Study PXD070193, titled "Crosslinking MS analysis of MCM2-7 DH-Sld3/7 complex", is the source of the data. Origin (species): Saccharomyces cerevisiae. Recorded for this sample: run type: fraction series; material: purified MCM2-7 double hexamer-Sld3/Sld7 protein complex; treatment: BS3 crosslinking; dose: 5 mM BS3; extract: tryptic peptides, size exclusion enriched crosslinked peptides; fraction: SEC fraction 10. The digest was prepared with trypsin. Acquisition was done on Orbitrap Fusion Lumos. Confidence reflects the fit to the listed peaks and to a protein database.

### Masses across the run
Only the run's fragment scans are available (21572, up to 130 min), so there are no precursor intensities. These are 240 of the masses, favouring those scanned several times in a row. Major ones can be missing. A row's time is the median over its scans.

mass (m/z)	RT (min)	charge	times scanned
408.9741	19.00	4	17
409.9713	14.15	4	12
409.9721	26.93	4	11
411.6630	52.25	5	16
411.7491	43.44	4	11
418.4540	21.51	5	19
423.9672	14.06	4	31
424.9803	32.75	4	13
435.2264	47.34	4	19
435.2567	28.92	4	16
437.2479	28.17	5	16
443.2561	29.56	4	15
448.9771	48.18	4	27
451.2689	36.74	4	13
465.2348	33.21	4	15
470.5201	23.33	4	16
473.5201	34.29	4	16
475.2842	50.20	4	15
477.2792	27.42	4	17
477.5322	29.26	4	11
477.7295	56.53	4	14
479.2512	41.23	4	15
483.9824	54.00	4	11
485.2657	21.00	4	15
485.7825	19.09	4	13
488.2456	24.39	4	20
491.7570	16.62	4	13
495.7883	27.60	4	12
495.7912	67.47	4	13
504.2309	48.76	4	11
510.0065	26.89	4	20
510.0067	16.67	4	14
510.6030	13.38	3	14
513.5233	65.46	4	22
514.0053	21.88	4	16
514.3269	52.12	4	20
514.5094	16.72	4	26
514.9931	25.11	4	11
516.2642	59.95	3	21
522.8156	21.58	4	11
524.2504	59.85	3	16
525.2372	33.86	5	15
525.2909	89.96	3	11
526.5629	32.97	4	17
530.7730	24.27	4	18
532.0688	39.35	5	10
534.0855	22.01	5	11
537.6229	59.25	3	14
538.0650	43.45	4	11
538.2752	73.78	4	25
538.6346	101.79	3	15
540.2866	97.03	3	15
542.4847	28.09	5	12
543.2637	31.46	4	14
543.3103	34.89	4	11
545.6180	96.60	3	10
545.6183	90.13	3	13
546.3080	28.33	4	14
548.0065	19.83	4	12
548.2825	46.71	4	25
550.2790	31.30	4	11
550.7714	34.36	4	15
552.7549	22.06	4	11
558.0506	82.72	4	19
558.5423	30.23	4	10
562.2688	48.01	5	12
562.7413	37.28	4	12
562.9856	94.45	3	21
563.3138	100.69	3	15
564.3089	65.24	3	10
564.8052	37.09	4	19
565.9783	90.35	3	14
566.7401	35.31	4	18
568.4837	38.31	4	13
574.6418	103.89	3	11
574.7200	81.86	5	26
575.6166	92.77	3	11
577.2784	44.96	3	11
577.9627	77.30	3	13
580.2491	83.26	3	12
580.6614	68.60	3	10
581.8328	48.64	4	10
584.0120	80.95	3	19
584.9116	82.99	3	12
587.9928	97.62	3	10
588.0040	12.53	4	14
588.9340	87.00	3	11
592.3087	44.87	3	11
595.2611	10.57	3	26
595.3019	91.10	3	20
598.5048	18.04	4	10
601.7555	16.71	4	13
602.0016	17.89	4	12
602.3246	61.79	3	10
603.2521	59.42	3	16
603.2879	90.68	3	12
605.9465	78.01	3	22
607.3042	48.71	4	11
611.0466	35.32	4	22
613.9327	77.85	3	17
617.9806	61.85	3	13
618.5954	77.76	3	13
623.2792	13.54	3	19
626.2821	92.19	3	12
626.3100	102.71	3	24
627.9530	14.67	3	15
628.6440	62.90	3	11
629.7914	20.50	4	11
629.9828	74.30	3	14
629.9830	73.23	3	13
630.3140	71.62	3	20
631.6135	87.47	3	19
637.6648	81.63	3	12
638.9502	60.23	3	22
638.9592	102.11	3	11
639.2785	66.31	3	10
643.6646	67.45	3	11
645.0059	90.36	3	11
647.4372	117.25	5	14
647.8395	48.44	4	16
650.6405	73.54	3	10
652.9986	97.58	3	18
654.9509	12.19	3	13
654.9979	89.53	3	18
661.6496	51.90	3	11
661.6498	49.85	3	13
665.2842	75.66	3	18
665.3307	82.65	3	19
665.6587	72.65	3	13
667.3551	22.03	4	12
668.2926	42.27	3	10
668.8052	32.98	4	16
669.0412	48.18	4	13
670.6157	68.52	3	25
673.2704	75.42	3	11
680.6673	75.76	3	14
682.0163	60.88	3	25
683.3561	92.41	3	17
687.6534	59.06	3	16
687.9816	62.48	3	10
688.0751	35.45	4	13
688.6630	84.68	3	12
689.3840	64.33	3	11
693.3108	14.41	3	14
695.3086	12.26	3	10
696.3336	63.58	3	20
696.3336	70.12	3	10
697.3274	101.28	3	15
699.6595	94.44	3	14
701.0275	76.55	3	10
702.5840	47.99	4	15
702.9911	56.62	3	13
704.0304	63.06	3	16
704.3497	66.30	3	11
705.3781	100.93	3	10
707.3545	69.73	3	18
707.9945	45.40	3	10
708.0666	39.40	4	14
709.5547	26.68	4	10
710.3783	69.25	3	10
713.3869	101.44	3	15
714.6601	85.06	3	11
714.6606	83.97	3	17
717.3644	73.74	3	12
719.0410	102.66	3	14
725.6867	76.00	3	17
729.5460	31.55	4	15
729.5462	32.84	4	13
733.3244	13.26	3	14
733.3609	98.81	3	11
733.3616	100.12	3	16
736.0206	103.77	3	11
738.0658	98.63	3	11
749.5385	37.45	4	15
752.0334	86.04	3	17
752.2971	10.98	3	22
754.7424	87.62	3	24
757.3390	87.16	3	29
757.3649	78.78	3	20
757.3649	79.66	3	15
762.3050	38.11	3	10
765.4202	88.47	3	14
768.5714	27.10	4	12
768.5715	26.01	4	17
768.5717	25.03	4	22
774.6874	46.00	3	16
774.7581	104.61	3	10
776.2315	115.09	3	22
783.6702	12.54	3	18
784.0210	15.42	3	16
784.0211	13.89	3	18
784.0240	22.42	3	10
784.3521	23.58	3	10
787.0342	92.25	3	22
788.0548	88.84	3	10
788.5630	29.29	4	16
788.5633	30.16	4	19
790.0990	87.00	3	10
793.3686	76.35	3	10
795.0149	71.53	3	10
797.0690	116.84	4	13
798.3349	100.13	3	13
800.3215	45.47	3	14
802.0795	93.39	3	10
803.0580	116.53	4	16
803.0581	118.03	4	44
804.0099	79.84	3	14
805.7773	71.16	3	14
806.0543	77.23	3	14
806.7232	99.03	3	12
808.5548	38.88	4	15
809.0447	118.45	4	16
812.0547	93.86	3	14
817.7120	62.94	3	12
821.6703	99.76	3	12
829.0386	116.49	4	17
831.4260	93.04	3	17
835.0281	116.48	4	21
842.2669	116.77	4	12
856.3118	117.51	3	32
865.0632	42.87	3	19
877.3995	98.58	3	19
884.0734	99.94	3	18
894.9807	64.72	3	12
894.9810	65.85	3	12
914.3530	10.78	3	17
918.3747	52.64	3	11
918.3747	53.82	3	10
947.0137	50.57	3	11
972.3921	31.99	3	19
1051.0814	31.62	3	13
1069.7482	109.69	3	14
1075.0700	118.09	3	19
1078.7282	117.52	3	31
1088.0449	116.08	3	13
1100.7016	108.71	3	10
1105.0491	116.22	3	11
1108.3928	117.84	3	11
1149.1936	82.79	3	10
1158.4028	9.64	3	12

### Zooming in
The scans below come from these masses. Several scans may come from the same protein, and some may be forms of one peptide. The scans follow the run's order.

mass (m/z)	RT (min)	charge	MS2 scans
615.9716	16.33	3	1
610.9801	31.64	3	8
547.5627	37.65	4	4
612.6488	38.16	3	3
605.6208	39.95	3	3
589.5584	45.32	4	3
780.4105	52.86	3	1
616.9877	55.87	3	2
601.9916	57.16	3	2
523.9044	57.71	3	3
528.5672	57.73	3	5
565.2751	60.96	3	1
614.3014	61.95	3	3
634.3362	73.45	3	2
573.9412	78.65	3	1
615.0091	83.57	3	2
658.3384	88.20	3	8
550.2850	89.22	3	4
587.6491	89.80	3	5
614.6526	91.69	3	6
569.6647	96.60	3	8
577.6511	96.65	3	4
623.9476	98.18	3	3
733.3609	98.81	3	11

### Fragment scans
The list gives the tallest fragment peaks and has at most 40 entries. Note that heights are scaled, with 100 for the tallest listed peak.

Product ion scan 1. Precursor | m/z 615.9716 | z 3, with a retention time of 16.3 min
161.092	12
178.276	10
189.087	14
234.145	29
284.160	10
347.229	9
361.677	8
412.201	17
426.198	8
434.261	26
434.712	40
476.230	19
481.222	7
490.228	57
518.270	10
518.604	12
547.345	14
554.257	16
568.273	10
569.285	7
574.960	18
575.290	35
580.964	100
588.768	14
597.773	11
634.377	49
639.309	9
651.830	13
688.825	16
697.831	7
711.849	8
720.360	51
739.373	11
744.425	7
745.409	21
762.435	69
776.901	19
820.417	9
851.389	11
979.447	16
First choice: EIYHELFYRLC[+57.0215]SSK with an M+1 precursor
ID confidence: low, 50%
Not ruled out: other (low, 50%)
From: E3 ubiquitin-protein ligase TOM1 (TOM1, Q03280), if the peptide is right
Labelled peaks:
y3²⁺: 161.092
y2: 234.145
y10²⁺: 651.830
y11-NH3²⁺: 711.849
y11²⁺: 720.360

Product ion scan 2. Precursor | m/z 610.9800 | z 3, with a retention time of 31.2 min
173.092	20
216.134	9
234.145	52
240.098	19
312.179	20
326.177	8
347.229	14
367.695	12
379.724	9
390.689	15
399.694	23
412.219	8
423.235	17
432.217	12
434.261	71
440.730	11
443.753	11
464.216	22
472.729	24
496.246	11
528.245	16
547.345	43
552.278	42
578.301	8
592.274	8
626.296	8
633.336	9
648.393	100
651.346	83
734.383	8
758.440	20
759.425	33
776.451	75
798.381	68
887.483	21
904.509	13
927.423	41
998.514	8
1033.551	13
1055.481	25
First choice: TAIHEVM[+15.9949]EQQTISISK
ID confidence: very high, 99%
From: DNA replication licensing factor MCM7 (MCM7, P38132)
Labelled peaks:
b2: 173.092
y2-H2O: 216.134
y2: 234.145
b6²⁺: 326.177
y3: 347.229
y7-H2O²⁺: 379.724
b7-H2O²⁺: 390.689
b7²⁺: 399.694
b4: 423.235
y4: 434.261
y8-H2O²⁺: 443.753
b8²⁺: 464.216
b9²⁺: 528.245
y5: 547.345
b5: 552.278
b10²⁺: 592.274
b6-H2O: 633.336
y6: 648.393
b6: 651.346
b7-CH4SO: 734.383
y7-H2O: 758.440
y7-NH3: 759.425
y7: 776.451
b7: 798.381
y8-NH3: 887.483
y8: 904.509
b8: 927.423
y9: 1033.551
b9: 1055.481

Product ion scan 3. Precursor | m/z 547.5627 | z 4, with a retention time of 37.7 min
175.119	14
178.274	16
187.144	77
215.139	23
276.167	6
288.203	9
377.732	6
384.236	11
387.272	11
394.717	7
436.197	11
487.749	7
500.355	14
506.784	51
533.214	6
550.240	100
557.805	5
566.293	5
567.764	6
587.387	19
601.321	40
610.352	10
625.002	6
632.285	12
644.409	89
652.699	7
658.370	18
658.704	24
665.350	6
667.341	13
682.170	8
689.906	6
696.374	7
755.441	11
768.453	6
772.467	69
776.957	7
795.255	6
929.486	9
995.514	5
First choice: no confident match

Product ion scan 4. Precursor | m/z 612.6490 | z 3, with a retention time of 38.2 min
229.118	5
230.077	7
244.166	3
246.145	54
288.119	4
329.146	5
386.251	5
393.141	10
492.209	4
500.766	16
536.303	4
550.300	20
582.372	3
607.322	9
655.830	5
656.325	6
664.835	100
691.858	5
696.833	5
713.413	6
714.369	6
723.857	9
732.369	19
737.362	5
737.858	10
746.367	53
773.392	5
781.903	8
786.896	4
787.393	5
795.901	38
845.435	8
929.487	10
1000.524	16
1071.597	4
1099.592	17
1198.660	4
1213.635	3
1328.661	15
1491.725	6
First choice: TKRPVMSEAVNDYVVQ
ID confidence: very high, 99%
From: DNA replication licensing factor MCM7 (MCM7, P38132)
Labelled peaks:
y2-NH3: 229.118
int ND: 230.077
y2: 246.145
int SEA: 288.119
int VND: 329.146
b3: 386.251
int NDY: 393.141
int VNDY: 492.209
b9²⁺: 500.766
b10²⁺: 550.300
b5: 582.372
b11²⁺: 607.322
b12-H2O²⁺: 655.830
b12-NH3²⁺: 656.325
b12²⁺: 664.835
b6: 713.413
b13-H2O²⁺: 737.362
b13-NH3²⁺: 737.858
b13²⁺: 746.367
b14-H2O²⁺: 786.896
b14-NH3²⁺: 787.393
b14²⁺: 795.901
b15²⁺: 845.435
b8: 929.487
b9: 1000.524
a10: 1071.597
b10: 1099.592
b11: 1213.635
b12: 1328.661
b13: 1491.725

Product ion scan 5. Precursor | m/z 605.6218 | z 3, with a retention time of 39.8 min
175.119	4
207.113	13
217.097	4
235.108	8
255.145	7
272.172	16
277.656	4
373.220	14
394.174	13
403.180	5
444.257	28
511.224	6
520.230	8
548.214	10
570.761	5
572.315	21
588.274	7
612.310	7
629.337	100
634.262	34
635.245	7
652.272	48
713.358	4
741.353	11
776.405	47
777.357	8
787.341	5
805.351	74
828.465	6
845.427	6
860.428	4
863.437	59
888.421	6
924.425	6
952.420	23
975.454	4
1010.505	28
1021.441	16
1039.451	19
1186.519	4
First choice: REM[+15.9949]DSK[+42.0106]FSFGQATPR
ID confidence: high, 90%
From: DNA replication licensing factor MCM7 (MCM7, P38132)
Labelled peaks:
y1: 175.119
int FS-CO: 207.113
b3²⁺: 217.097
int FS: 235.108
y2-NH3: 255.145
y2: 272.172
y5-H2O²⁺: 277.656
y3: 373.220
b6-H2O²⁺: 394.174
b6²⁺: 403.180
y4: 444.257
b8-H2O²⁺: 511.224
b8²⁺: 520.230
b4: 548.214
y5: 572.315
y6-NH3: 612.310
y6: 629.337
b5: 635.245
b6-CH4SO: 741.353
y7: 776.405
a6: 777.357
b6-H2O: 787.341
b6: 805.351
y8-H2O: 845.427
y8: 863.437
b7-CH4SO: 888.421
a7: 924.425
b7: 952.420
b8-CH4SO: 975.454
y9: 1010.505
b8-H2O: 1021.441
b8: 1039.451
b9: 1186.519

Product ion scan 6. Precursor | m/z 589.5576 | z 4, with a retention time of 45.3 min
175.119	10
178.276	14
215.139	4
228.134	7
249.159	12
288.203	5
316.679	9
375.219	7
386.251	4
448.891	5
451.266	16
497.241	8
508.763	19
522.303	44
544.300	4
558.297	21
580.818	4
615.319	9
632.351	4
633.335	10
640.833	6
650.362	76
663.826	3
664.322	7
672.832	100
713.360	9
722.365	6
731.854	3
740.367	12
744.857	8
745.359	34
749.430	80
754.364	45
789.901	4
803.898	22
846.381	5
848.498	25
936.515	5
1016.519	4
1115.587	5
First choice: TKRPVM[+15.9949]SEAVNDYVVQAYIR
ID confidence: very high, 99%
From: DNA replication licensing factor MCM7 (MCM7, P38132)
Labelled peaks:
y1: 175.119
int VQ: 228.134
y2: 288.203
y6²⁺: 375.219
b3: 386.251
b12³⁺: 448.891
y3: 451.266
b9²⁺: 508.763
y4: 522.303
b10²⁺: 558.297
b11²⁺: 615.319
y5-NH3: 633.335
y5: 650.362
b12-H2O²⁺: 663.826
b12-NH3²⁺: 664.322
b12²⁺: 672.832
b13-H2O²⁺: 745.359
y6: 749.430
b13²⁺: 754.364
b14²⁺: 803.898
y7: 848.498
b9: 1016.519
b10: 1115.587

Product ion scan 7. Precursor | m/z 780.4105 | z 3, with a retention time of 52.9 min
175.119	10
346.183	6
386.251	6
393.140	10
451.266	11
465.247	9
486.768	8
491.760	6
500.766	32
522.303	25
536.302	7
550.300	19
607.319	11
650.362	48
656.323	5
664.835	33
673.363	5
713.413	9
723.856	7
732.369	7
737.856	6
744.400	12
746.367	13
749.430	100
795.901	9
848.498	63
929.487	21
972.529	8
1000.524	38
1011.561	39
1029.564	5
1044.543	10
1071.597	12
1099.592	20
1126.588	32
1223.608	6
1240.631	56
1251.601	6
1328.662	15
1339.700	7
Compared with scan 6, this peptide measures about 15.99 Da lighter. The peaks in common include scan 6's b3, y1, y3, y4, y5, y6 and y7. Shifted by that mass, divided by the ion's charge: that scan's b9 to 1000.524, b9²⁺ to 500.766, b10 to 1099.592, b10²⁺ to 550.300, b11²⁺ to 607.319.
First choice: TKRPVMSEAVNDYVVQAYIR
ID confidence: very high, 99%
From: DNA replication licensing factor MCM7 (MCM7, P38132)
Labelled peaks:
y1: 175.119
b3: 386.251
int NDY: 393.140
y3: 451.266
b8²⁺: 465.247
b9-H2O²⁺: 491.760
b9²⁺: 500.766
y4: 522.303
b10²⁺: 550.300
b11²⁺: 607.319
y5: 650.362
b12-NH3²⁺: 656.323
b12²⁺: 664.835
b6: 713.413
b13-NH3²⁺: 737.856
b13²⁺: 746.367
y6: 749.430
b14²⁺: 795.901
y7: 848.498
b8: 929.487
a9: 972.529
b9: 1000.524
y8: 1011.561
a10: 1071.597
b10: 1099.592
y9: 1126.588
y10-NH3: 1223.608
y10: 1240.631
b12: 1328.662
y11: 1339.700

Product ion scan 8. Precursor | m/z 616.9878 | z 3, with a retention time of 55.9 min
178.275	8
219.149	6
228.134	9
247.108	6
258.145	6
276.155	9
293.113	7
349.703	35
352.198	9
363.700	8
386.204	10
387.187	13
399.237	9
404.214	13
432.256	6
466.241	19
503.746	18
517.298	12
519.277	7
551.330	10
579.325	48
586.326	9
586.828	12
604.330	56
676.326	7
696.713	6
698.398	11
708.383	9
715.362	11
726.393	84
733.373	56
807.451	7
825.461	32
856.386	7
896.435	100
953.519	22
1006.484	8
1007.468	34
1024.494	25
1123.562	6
First choice: TLHNIFVQYESLQEK
ID confidence: very high, 99%
From: Origin recognition complex subunit 5 (ORC5, P50874)
Labelled peaks:
int NI: 228.134
y2-H2O: 258.145
y2: 276.155
int YE: 293.113
b3: 352.198
b6²⁺: 363.700
y3-H2O: 386.204
y3-NH3: 387.187
y3: 404.214
b4: 466.241
y8-H2O²⁺: 503.746
y4: 517.298
a5: 551.330
b5: 579.325
y5-H2O: 586.326
y5: 604.330
a6: 698.398
b6-H2O: 708.383
y6-H2O: 715.362
b6: 726.393
y6: 733.373
b7-H2O: 807.451
b7: 825.461
y7: 896.435
b8: 953.519
y8-H2O: 1006.484
y8-NH3: 1007.468
y8: 1024.494
y9: 1123.562

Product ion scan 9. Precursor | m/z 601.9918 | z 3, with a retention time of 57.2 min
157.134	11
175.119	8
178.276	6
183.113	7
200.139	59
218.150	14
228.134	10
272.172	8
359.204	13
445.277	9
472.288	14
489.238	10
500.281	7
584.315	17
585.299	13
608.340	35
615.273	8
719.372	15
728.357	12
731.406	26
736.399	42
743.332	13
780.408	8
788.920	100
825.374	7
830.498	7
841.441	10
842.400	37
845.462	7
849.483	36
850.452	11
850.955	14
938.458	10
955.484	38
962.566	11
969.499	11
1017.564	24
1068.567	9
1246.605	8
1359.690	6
First choice: NIDDREVLLQYNIAK
ID confidence: very high, 99%
From: Serine/threonine-protein kinase MEC1 (MEC1, P38111)
Labelled peaks:
a2: 200.139
y2: 218.150
b2: 228.134
y4: 445.277
y5: 608.340
y6-NH3: 719.372
y12²⁺: 731.406
y6: 736.399
b6: 743.332
y13-NH3²⁺: 780.408
y13²⁺: 788.920
b7-NH3: 825.374
b7: 842.400
y14²⁺: 845.462
y7: 849.483
b8-NH3: 938.458
b8: 955.484
y8: 962.566
b9: 1068.567
b11: 1359.690

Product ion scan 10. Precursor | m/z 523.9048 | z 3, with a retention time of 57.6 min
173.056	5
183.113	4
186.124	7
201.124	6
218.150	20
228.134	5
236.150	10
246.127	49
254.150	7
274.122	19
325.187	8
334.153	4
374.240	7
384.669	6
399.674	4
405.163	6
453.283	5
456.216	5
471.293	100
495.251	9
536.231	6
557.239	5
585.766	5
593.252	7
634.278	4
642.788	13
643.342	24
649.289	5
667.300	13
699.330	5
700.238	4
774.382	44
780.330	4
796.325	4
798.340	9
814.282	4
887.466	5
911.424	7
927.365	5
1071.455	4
First choice: GDINVC[+57.0215]LMGDPGVAK + an aluminium ion in place of three protons (+23.958 Da) (site open)
ID confidence: high, 90%
From: DNA replication licensing factor MCM7 (MCM7, P38132)
Labelled peaks:
b2: 173.056
y2-NH3: 201.124
y2: 218.150
int IN: 228.134
y5²⁺: 236.150
int C[+57.0215]L-CO: 246.127
int PGV: 254.150
int C[+57.0215]L: 274.122
int PGVA: 325.187
y7²⁺: 334.153
y4: 374.240
y8²⁺: 399.674
int C[+57.0215]LM: 405.163
y9²⁺: 456.216
y5: 471.293
y10²⁺: 536.231
y11²⁺: 585.766
y6-NH3: 593.252
y12-NH3²⁺: 634.278
y12²⁺: 642.788
y7-H2O: 649.289
y7: 667.300
y13²⁺: 699.330
y8-H2O: 780.330
y8: 798.340
y9: 911.424
y10: 1071.455

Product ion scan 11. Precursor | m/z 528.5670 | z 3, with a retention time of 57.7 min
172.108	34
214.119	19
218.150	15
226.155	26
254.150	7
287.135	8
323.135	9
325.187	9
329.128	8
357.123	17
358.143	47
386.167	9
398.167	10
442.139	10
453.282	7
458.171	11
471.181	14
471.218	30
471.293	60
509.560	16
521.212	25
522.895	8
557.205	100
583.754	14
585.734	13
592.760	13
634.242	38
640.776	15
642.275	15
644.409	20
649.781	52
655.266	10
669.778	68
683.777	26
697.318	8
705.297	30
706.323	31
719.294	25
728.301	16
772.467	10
First choice: GDINVC[+57.0215]LMGDPGVAK + a calcium ion in place of two protons (+37.947 Da) (site open)
ID confidence: low, 40%
Not ruled out: other (low, 60%)
From: DNA replication licensing factor MCM7 (MCM7, P38132), if the peptide is right
Labelled peaks:
y2: 218.150
int PGV: 254.150
int PGVA: 325.187
y13³⁺: 471.218
y5: 471.293
y14³⁺: 509.560
p-NH3³⁺: 522.895
y11-H2O²⁺: 583.754
y11²⁺: 592.760
y12-H2O²⁺: 640.776
y12²⁺: 649.781
y13-H2O²⁺: 697.318
y13²⁺: 706.323

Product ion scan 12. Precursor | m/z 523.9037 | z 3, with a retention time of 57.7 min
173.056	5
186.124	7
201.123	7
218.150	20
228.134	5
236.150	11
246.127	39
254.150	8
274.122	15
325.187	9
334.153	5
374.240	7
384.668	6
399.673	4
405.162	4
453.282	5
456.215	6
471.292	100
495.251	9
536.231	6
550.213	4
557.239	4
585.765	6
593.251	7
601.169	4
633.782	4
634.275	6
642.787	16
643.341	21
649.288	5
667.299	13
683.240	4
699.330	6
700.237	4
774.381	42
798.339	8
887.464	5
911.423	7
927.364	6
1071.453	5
The same precursor as scan 10 and at about the same time. Recurring here: scan 10's y8²⁺, y9, y9²⁺, y10, y10²⁺, y11²⁺, y12²⁺ and y13²⁺.
First choice: GDINVC[+57.0215]LMGDPGVAK, carrying an aluminium ion in place of three protons (+23.958 Da) at an undetermined site
ID confidence: high, 90%
From: DNA replication licensing factor MCM7 (MCM7, P38132)
Labelled peaks:
b2: 173.056
y2-NH3: 201.123
y2: 218.150
int IN: 228.134
y5²⁺: 236.150
int C[+57.0215]L-CO: 246.127
int PGV: 254.150
int C[+57.0215]L: 274.122
int PGVA: 325.187
y7²⁺: 334.153
y4: 374.240
y8²⁺: 399.673
int C[+57.0215]LM: 405.162
y9²⁺: 456.215
y5: 471.292
y10²⁺: 536.231
y11²⁺: 585.765
y6-NH3: 593.251
y12-H2O²⁺: 633.782
y12-NH3²⁺: 634.275
y12²⁺: 642.787
y7-H2O: 649.288
y7: 667.299
y13²⁺: 699.330
y8: 798.339
y9: 911.423
y10: 1071.453

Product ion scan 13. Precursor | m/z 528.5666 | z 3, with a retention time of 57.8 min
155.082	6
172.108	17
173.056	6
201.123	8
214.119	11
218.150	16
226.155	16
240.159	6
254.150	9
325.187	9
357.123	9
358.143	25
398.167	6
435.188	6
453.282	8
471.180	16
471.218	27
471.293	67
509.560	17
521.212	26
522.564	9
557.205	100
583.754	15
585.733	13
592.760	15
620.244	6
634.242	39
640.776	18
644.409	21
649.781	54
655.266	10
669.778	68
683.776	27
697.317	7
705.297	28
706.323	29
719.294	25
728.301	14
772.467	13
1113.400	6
First choice: GDINVC[+57.0215]LMGDPGVAK with a calcium ion in place of two protons (+37.947 Da); the site is not settled
ID confidence: low, 40%
Not ruled out: other (low, 60%)
From: DNA replication licensing factor MCM7 (MCM7, P38132), if the peptide is right
Labelled peaks:
b2: 173.056
y2-NH3: 201.123
y2: 218.150
int PGV: 254.150
int PGVA: 325.187
y13³⁺: 471.218
y5: 471.293
y14³⁺: 509.560
p-H2O³⁺: 522.564
y11-H2O²⁺: 583.754
y11²⁺: 592.760
y12-H2O²⁺: 640.776
y12²⁺: 649.781
y13-H2O²⁺: 697.317
y13²⁺: 706.323
b10: 1113.400

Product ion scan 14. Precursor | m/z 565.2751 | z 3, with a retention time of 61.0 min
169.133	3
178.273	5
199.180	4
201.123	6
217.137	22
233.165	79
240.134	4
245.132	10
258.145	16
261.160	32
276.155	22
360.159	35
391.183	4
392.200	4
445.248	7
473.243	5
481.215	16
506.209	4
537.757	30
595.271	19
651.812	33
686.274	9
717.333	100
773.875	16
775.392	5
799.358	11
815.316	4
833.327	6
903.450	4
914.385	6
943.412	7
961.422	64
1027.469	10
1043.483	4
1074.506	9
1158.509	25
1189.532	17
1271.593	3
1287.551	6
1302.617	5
First choice: FLMLDIPSRDDDEK
ID confidence: very high, 99%
From: DNA replication licensing factor MCM7 (MCM7, P38132)
Labelled peaks:
int LM-CO: 217.137
a2: 233.165
int LM: 245.132
y2-H2O: 258.145
b2: 261.160
y2: 276.155
int MLD: 360.159
y3: 391.183
b3: 392.200
int LMLD: 473.243
y8²⁺: 481.215
y4: 506.209
y9²⁺: 537.757
y10²⁺: 595.271
y11²⁺: 651.812
int PSRDDD: 686.274
y12²⁺: 717.333
y13²⁺: 773.875
y8-H2O: 943.412
y8: 961.422
y9: 1074.506
y10: 1189.532
y11: 1302.617

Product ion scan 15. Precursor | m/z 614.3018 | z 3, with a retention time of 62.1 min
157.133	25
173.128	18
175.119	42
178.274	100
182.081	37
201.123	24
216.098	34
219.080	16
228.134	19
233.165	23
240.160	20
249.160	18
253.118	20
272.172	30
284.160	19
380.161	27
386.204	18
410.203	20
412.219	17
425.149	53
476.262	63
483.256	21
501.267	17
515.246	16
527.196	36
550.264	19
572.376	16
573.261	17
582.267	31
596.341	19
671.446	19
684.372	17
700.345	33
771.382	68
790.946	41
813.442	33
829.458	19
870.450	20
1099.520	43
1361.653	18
First choice: RPVMSEAVNDYVVQAY
ID confidence: high, 90%
From: DNA replication licensing factor MCM7 (MCM7, P38132)
Labelled peaks:
y1: 182.081
y2: 253.118
b10²⁺: 550.264
b6: 700.345
b7: 771.382
b8: 870.450
b10: 1099.520
b12: 1361.653

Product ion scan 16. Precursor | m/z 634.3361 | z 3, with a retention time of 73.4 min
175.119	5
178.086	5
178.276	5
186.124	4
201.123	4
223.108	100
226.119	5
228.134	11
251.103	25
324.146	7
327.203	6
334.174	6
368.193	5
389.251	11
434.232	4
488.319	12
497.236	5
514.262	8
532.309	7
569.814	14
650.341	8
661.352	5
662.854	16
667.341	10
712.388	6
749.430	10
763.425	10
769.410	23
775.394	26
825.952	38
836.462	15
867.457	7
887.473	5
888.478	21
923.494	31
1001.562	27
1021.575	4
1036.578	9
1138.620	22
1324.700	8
First choice: SYLNVWHLINEGNTLK
ID confidence: very high, 99%
From: DNA replication licensing factor MCM7 (MCM7, P38132)
Labelled peaks:
a2: 223.108
int LN: 228.134
b2: 251.103
int WH: 324.146
int LNV: 327.203
y5: 532.309
y10²⁺: 569.814
y6: 661.352
y11²⁺: 662.854
y12²⁺: 712.388
y13²⁺: 769.410
y7: 775.394
y14²⁺: 825.952
y8: 888.478
y9: 1001.562
y10: 1138.620
y11: 1324.700

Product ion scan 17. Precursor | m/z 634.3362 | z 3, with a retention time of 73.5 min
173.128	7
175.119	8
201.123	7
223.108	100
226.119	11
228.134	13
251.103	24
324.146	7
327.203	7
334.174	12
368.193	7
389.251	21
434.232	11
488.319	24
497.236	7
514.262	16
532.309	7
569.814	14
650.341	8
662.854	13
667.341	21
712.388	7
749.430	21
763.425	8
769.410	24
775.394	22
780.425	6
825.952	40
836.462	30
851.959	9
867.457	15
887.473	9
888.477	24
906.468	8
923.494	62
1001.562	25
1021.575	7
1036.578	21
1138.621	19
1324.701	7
Same precursor as scan 16 and at about the same time. The peaks in common include scan 16's y9, y10, y10²⁺, y11, y11²⁺, y12²⁺, y13²⁺ and y14²⁺.
First choice: SYLNVWHLINEGNTLK
ID confidence: very high, 99%
From: DNA replication licensing factor MCM7 (MCM7, P38132)
Labelled peaks:
a2: 223.108
int LN: 228.134
b2: 251.103
int WH: 324.146
int LNV: 327.203
y5: 532.309
y10²⁺: 569.814
y11²⁺: 662.854
y12²⁺: 712.388
y13²⁺: 769.410
y7: 775.394
y14²⁺: 825.952
y8: 888.477
y9: 1001.562
y10: 1138.621
y11: 1324.701

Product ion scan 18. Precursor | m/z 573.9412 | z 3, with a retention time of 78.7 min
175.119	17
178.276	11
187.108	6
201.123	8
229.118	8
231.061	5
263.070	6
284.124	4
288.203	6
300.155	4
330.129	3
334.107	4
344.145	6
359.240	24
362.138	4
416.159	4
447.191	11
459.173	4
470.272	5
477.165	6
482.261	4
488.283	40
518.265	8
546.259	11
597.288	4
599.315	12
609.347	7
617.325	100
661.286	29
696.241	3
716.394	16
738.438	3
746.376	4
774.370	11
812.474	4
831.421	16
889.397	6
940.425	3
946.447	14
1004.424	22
First choice: LADM[+15.9949]VDIDDVEEALR
ID confidence: very high, 99%
From: DNA replication licensing factor MCM7 (MCM7, P38132)
Labelled peaks:
y1: 175.119
int DI-CO: 201.123
int DI: 229.118
int DD: 231.061
int DM[+15.9949]: 263.070
y2: 288.203
b3: 300.155
int DDV: 330.129
int ADM[+15.9949]: 334.107
int DID: 344.145
y3: 359.240
int DM[+15.9949]V: 362.138
b4: 447.191
int DIDD: 459.173
y4-H2O: 470.272
int DM[+15.9949]VD: 477.165
b5-CH4SO: 482.261
y4: 488.283
a5: 518.265
b5: 546.259
b6-CH4SO: 597.288
y5-H2O: 599.315
y5: 617.325
b6: 661.286
y6: 716.394
a7: 746.376
b7: 774.370
y7: 831.421
b8: 889.397
b9-CH4SO: 940.425
y8: 946.447
b9: 1004.424

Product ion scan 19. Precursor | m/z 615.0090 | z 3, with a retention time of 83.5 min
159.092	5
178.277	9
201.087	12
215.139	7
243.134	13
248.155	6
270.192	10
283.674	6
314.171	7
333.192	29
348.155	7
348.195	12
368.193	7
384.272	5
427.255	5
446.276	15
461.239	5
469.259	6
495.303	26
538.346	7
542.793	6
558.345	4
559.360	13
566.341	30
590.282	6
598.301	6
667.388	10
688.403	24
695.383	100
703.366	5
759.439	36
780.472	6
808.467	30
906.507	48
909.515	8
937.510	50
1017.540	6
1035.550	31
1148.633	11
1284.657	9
First choice: RLPQAELEFAEILWK
ID confidence: very high, 99%
From: Serine/threonine-protein kinase MEC1 (MEC1, P38111)
Labelled peaks:
imm. W: 159.092
int AE: 201.087
int EL-CO: 215.139
int EL: 243.134
b4²⁺: 248.155
b2: 270.192
b5²⁺: 283.674
int AEL: 314.171
y2: 333.192
int EFA: 348.155
b6²⁺: 348.195
int AEIL: 427.255
y3: 446.276
int LEFA: 461.239
b8²⁺: 469.259
b4: 495.303
a5: 538.346
b9²⁺: 542.793
y4: 559.360
b5: 566.341
a6: 667.388
y5: 688.403
b6: 695.383
y6: 759.439
a7: 780.472
b7: 808.467
y7: 906.507
a8: 909.515
b8: 937.510
y8-H2O: 1017.540
y8: 1035.550
y9: 1148.633
b11: 1284.657

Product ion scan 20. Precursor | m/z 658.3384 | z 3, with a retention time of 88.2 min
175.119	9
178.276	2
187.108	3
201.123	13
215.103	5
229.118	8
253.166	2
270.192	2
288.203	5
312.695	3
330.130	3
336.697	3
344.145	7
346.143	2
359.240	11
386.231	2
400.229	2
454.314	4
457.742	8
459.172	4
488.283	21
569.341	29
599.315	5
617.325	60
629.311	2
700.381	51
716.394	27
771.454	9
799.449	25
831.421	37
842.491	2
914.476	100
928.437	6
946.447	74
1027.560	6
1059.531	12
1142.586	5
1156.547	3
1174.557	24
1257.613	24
Against scan 18, the neutral mass is about 253.19 Da heavier. Recurring here: that scan's y1, y2, y3, y4, y5, y6, y7 and y8. Moved by the same mass: that scan's b4 to 700.381 (b6 here), b5 to 799.449 (b7 here), b6 to 914.476 (b8 here), b7 to 1027.560 (b9 here), b8 to 1142.586 (b10 here).
First choice: LRLADMVDIDDVEEALR
ID confidence: very high, 99%
From: DNA replication licensing factor MCM7 (MCM7, P38132)
Labelled peaks:
y1: 175.119
int VD-CO: 187.108
int DI-CO: 201.123
int VD: 215.103
int DI: 229.118
b2-NH3: 253.166
b2: 270.192
y2: 288.203
int DDV: 330.130
int DID: 344.145
int DMV: 346.143
y3: 359.240
b7²⁺: 400.229
b4: 454.314
b8²⁺: 457.742
int DIDD: 459.172
y4: 488.283
b5: 569.341
y5-H2O: 599.315
y5: 617.325
b11²⁺: 629.311
b6: 700.381
y6: 716.394
a7: 771.454
b7: 799.449
y7: 831.421
b8: 914.476
y8-H2O: 928.437
y8: 946.447
b9: 1027.560
y9: 1059.531
b10: 1142.586
y10-H2O: 1156.547
y10: 1174.557
b11: 1257.613

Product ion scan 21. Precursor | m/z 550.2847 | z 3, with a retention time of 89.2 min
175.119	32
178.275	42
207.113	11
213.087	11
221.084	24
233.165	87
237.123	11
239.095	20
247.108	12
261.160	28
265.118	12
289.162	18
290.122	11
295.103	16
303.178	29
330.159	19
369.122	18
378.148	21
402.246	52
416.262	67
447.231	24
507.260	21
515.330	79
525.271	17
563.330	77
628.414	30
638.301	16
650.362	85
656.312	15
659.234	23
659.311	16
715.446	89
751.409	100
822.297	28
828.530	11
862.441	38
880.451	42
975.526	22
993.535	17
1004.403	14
First choice: FIYTMLETSFLQR
ID confidence: very high, 99%
From: Origin recognition complex subunit 5 (ORC5, P50874)
Labelled peaks:
y1: 175.119
a2: 233.165
int YT-CO: 237.123
int YT-H2O: 247.108
b2: 261.160
int YT: 265.118
y2: 303.178
y3: 416.262
b4-H2O: 507.260
b4: 525.271
y4: 563.330
b5-H2O: 638.301
y5: 650.362
b5: 656.312
y6: 751.409
y7-H2O: 862.441
y7: 880.451
y8-H2O: 975.526
y8: 993.535

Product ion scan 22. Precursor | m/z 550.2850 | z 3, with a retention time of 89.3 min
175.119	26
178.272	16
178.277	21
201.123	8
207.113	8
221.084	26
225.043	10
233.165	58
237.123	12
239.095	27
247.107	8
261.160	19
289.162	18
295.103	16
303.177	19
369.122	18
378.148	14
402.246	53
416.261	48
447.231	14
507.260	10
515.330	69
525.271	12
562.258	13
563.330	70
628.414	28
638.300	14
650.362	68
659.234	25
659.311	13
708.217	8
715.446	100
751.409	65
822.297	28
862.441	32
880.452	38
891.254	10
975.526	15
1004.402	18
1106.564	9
Same precursor as scan 21 and at about the same time. Shared peaks include that scan's b4, y1, y2, y3, y4, y5, y6 and y7.
First choice: FIYTMLETSFLQR
ID confidence: very high, 99%
From: Origin recognition complex subunit 5 (ORC5, P50874)
Labelled peaks:
y1: 175.119
a2: 233.165
b2: 261.160
y2: 303.177
y3: 416.261
b4-H2O: 507.260
b4: 525.271
y4: 563.330
b5-H2O: 638.300
y5: 650.362
y6: 751.409
y7-H2O: 862.441
y7: 880.452
y8-H2O: 975.526
y9-H2O: 1106.564

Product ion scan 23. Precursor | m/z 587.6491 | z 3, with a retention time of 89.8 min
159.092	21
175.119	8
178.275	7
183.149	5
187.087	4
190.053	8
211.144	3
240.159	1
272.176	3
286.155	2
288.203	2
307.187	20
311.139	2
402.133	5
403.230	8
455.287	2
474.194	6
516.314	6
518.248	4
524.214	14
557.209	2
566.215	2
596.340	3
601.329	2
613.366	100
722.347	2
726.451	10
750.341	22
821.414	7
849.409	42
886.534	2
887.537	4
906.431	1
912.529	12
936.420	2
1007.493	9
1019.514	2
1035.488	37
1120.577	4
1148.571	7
First choice: SRDDLYVWIPILDR
ID confidence: very high, 99%
From: E3 ubiquitin-protein ligase TOM1 (TOM1, Q03280)
Labelled peaks:
imm. W: 159.092
y1: 175.119
int IP-CO: 183.149
int IP: 211.144
int VW: 286.155
y5²⁺: 307.187
y3: 403.230
b4: 474.194
y4: 516.314
b8²⁺: 518.248
y5-NH3: 596.340
y5: 613.366
a6: 722.347
y6: 726.451
b6: 750.341
a7: 821.414
b7: 849.409
y7: 912.529
a8: 1007.493
b8: 1035.488
a9: 1120.577
b9: 1148.571

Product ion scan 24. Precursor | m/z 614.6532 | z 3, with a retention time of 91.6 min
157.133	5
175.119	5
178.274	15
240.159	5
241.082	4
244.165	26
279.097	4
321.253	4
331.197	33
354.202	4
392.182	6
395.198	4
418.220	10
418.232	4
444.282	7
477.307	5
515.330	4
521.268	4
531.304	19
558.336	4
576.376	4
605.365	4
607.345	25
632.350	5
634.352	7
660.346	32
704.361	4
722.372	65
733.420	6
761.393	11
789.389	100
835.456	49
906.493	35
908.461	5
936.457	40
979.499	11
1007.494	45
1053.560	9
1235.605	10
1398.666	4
First choice: RNFLEEFAIDYLSPK
ID confidence: very high, 99%
From: Origin recognition complex subunit 2 (ORC2, P32833)
Labelled peaks:
y2: 244.165
int DY: 279.097
y3: 331.197
int IDY: 392.182
b6²⁺: 395.198
b3: 418.220
y7²⁺: 418.232
y4: 444.282
b4: 531.304
y5: 607.345
a5: 632.350
b5: 660.346
y6-H2O: 704.361
y6: 722.372
a6: 761.393
b6: 789.389
y7: 835.456
y8: 906.493
a7: 908.461
b7: 936.457
a8: 979.499
b8: 1007.494
y9: 1053.560
b10: 1235.605
b11: 1398.666

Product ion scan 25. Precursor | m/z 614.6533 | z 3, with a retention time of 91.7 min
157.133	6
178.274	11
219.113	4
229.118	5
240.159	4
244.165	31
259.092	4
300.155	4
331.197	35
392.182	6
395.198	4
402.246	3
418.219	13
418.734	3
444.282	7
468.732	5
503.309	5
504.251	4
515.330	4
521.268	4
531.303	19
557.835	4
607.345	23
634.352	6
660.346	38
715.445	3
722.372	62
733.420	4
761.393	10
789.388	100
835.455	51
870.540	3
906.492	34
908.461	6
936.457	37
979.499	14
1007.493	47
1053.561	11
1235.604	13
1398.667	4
The same precursor as scan 24 and at about the same time. Recurring here: that scan's y2, y3, y4, y5, y6, y7, y8 and y9.
First choice: RNFLEEFAIDYLSPK
ID confidence: very high, 99%
From: Origin recognition complex subunit 2 (ORC2, P32833)
Labelled peaks:
int FA: 219.113
int ID: 229.118
y2: 244.165
int EE: 259.092
int AID: 300.155
y3: 331.197
int IDY: 392.182
b6²⁺: 395.198
b3: 418.219
y4: 444.282
b7²⁺: 468.732
a4: 503.309
b8²⁺: 504.251
b4: 531.303
y5: 607.345
b5: 660.346
y6: 722.372
a6: 761.393
b6: 789.388
y7: 835.455
y8: 906.492
a7: 908.461
b7: 936.457
a8: 979.499
b8: 1007.493
y9: 1053.561
b10: 1235.604
b11: 1398.667

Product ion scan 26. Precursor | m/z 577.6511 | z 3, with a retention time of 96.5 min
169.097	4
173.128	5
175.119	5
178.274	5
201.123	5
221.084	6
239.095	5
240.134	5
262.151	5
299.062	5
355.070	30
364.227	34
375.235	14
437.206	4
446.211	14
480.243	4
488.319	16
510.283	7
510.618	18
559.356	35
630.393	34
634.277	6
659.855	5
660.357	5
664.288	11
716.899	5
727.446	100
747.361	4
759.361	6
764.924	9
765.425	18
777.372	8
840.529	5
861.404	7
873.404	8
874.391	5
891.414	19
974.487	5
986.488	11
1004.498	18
First choice: LSPLDNINLPAALLSR with an aluminium ion in place of three protons (+23.958 Da); the site is not settled
ID confidence: high, 90%
From: DNA replication licensing factor MCM7 (MCM7, P38132)
Labelled peaks:
int PA: 169.097
a2: 173.128
y1: 175.119
b2: 201.123
int PAA: 240.134
y2: 262.151
y7²⁺: 364.227
y3: 375.235
y4: 488.319
y5: 559.356
y6: 630.393
b6: 664.288
y7: 727.446
b7-H2O: 759.361
b7: 777.372
y8: 840.529
b8-H2O: 873.404
b8-NH3: 874.391
b8: 891.414
b9-H2O: 986.488
b9: 1004.498

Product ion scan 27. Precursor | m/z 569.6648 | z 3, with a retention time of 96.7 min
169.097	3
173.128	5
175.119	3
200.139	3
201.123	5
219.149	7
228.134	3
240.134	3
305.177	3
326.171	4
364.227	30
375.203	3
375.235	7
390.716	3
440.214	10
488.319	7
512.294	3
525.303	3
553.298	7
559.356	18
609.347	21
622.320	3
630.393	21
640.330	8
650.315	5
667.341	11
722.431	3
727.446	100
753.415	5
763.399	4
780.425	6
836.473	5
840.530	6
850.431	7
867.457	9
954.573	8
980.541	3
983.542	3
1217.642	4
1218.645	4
Compared with scan 26, the neutral mass is about 23.96 Da lighter. The peaks in common include that scan's y1, y3, y4, y5, y6, y7, y7²⁺ and y8. Moved by the same mass: scan 26's b6 to 640.330, b7 to 753.415, b8 to 867.457, b9 to 980.541.
First choice: LSPLDNINLPAALLSR
ID confidence: very high, 99%
From: DNA replication licensing factor MCM7 (MCM7, P38132)
Labelled peaks:
int PA: 169.097
a2: 173.128
y1: 175.119
int NI-CO: 200.139
b2: 201.123
int NI: 228.134
int PAA: 240.134
int PLD: 326.171
y7²⁺: 364.227
y3: 375.235
int PLDN: 440.214
y4: 488.319
int PLDNI: 553.298
y5: 559.356
b6-H2O: 622.320
y6: 630.393
b6: 640.330
int PLDNIN: 667.341
y7: 727.446
b7: 753.415
y8: 840.530
b8-NH3: 850.431
b8: 867.457
y9: 954.573
b9: 980.541

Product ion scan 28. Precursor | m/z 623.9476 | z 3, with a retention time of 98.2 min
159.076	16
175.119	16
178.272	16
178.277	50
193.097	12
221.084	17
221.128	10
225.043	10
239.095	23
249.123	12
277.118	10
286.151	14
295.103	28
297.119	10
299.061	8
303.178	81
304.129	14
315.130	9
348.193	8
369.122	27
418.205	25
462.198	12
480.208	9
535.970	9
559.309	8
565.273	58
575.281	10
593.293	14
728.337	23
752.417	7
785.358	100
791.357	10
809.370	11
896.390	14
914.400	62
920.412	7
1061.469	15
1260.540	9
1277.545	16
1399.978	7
First choice: SASSFLDTFEGYFDQR
ID confidence: very high, 99%
From: Origin recognition complex subunit 2 (ORC2, P32833)
Labelled peaks:
b2: 159.076
y1: 175.119
int TF-CO: 221.128
int TF: 249.123
int FE: 277.118
y2-NH3: 286.151
y2: 303.178
b4-H2O: 315.130
int SFL: 348.193
y3: 418.205
b5-H2O: 462.198
b5: 480.208
y4: 565.273
b6-H2O: 575.281
b6: 593.293
y5: 728.337
y6: 785.358
b8-H2O: 791.357
b8: 809.370
y7-H2O: 896.390
y7: 914.400
y8: 1061.469
y10: 1277.545

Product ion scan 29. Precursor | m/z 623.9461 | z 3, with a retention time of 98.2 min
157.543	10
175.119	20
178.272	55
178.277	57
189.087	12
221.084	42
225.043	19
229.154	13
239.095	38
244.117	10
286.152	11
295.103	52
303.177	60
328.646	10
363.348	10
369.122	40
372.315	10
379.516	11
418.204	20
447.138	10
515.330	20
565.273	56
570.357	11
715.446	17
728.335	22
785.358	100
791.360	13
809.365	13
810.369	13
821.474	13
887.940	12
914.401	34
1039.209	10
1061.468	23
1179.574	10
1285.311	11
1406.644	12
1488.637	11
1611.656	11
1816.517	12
Same precursor as scan 28 and at about the same time. Recurring here: scan 28's y1, y2, y3, y4, y5, y6, y7 and y8.
First choice: SASSFLDTFEGYFDQR
ID confidence: very high, 99%
From: Origin recognition complex subunit 2 (ORC2, P32833)
Labelled peaks:
y1: 175.119
y2-NH3: 286.152
y2: 303.177
y3: 418.204
y4: 565.273
y5: 728.335
y6: 785.358
b8-H2O: 791.360
b8: 809.365
y7: 914.401
y8: 1061.468

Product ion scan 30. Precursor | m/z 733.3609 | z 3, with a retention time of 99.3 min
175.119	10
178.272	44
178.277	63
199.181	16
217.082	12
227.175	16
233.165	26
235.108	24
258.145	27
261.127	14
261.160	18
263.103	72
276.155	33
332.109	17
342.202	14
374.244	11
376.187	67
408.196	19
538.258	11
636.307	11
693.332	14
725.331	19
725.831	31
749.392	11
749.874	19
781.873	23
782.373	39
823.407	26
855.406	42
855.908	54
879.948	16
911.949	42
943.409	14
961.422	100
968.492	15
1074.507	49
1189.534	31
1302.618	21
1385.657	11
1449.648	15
Compared with scan 14, the neutral mass is about 504.26 Da heavier. The peaks in common include scan 14's y2, y8, y9, y10 and y11.
First choice: FDILFLM[+15.9949]LDIPSRDDDEK
ID confidence: very high, 99%
From: DNA replication licensing factor MCM7 (MCM7, P38132)
Labelled peaks:
int IL-CO: 199.181
int IL: 227.175
int LF-CO: 233.165
a2: 235.108
y2-H2O: 258.145
int LM[+15.9949]: 261.127
int LF: 261.160
b2: 263.103
y2: 276.155
int DIL: 342.202
int ILF: 374.244
b3: 376.187
int FLM[+15.9949]: 408.196
y12-CH4SO²⁺: 693.332
y12²⁺: 725.331
y12²⁺ 13C: 725.831
y13-CH4SO²⁺: 749.874
y13²⁺: 781.873
y13²⁺ 13C: 782.373
y14-CH4SO²⁺: 823.407
y14²⁺: 855.406
y14²⁺ 13C: 855.908
y15-CH4SO²⁺: 879.948
y15²⁺: 911.949
y8-H2O: 943.409
y8: 961.422
y16²⁺: 968.492
y9: 1074.507
y10: 1189.534
y11: 1302.618
y12-CH4SO: 1385.657
y12: 1449.648

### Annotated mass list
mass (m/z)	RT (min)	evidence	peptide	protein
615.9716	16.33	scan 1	EIYHELFYRLC[+57.0215]SSK with an M+1 precursor (only a guess)	TOM1, if the peptide is right
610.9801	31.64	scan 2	TAIHEVM[+15.9949]EQQTISISK	MCM7
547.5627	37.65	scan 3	not assigned	-
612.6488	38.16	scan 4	TKRPVMSEAVNDYVVQ	MCM7
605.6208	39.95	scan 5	REM[+15.9949]DSK[+42.0106]FSFGQATPR	MCM7
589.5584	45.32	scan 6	TKRPVM[+15.9949]SEAVNDYVVQAYIR	MCM7
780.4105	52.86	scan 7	TKRPVMSEAVNDYVVQAYIR	MCM7
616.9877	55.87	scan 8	TLHNIFVQYESLQEK	ORC5
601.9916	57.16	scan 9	NIDDREVLLQYNIAK	MEC1
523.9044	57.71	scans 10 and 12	GDINVC[+57.0215]LMGDPGVAK + an aluminium ion in place of three protons (+23.958 Da) (site open)	MCM7
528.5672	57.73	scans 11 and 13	GDINVC[+57.0215]LMGDPGVAK plus a calcium ion in place of two protons (+37.947 Da), site not determined (only a guess)	MCM7, if the peptide is right
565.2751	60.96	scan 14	FLMLDIPSRDDDEK	MCM7
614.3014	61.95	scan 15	RPVMSEAVNDYVVQAY	MCM7
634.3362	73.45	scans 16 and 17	SYLNVWHLINEGNTLK	MCM7
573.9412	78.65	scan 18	LADM[+15.9949]VDIDDVEEALR	MCM7
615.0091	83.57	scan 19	RLPQAELEFAEILWK	MEC1
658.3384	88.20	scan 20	LRLADMVDIDDVEEALR	MCM7
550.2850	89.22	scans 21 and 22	FIYTMLETSFLQR	ORC5
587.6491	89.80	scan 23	SRDDLYVWIPILDR	TOM1
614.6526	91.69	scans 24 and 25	RNFLEEFAIDYLSPK	ORC2
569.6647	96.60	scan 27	LSPLDNINLPAALLSR	MCM7
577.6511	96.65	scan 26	LSPLDNINLPAALLSR plus an aluminium ion in place of three protons (+23.958 Da), site not determined	MCM7
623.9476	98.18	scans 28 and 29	SASSFLDTFEGYFDQR	ORC2
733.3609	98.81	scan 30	FDILFLM[+15.9949]LDIPSRDDDEK	MCM7

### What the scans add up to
- Scans 2, 4, 5, 6, 7, 10, 12, 14, 15, 16, 17, 18, 20, 26, 27 and 30: 12 peptides of DNA replication licensing factor MCM7 (MCM7, P38132). These scans cover residues 452-466, 535-550, 578-611, 647-666, 673-687, 702-718 and 787-802 of its 845 residues. Scans 11 and 13 may belong here too.
- Scans 8, 21 and 22: 2 peptides of Origin recognition complex subunit 5 (ORC5, P50874). These scans cover residues 111-125 and 166-178 of its 479 residues.
- Scans 9 and 19: 2 peptides of Serine/threonine-protein kinase MEC1 (MEC1, P38111). These scans cover residues 1563-1577 and 1717-1731 of its 2368 residues.
- Scans 24, 25, 28 and 29: 2 peptides of Origin recognition complex subunit 2 (ORC2, P32833). These scans cover residues 235-250 and 323-337 of its 620 residues.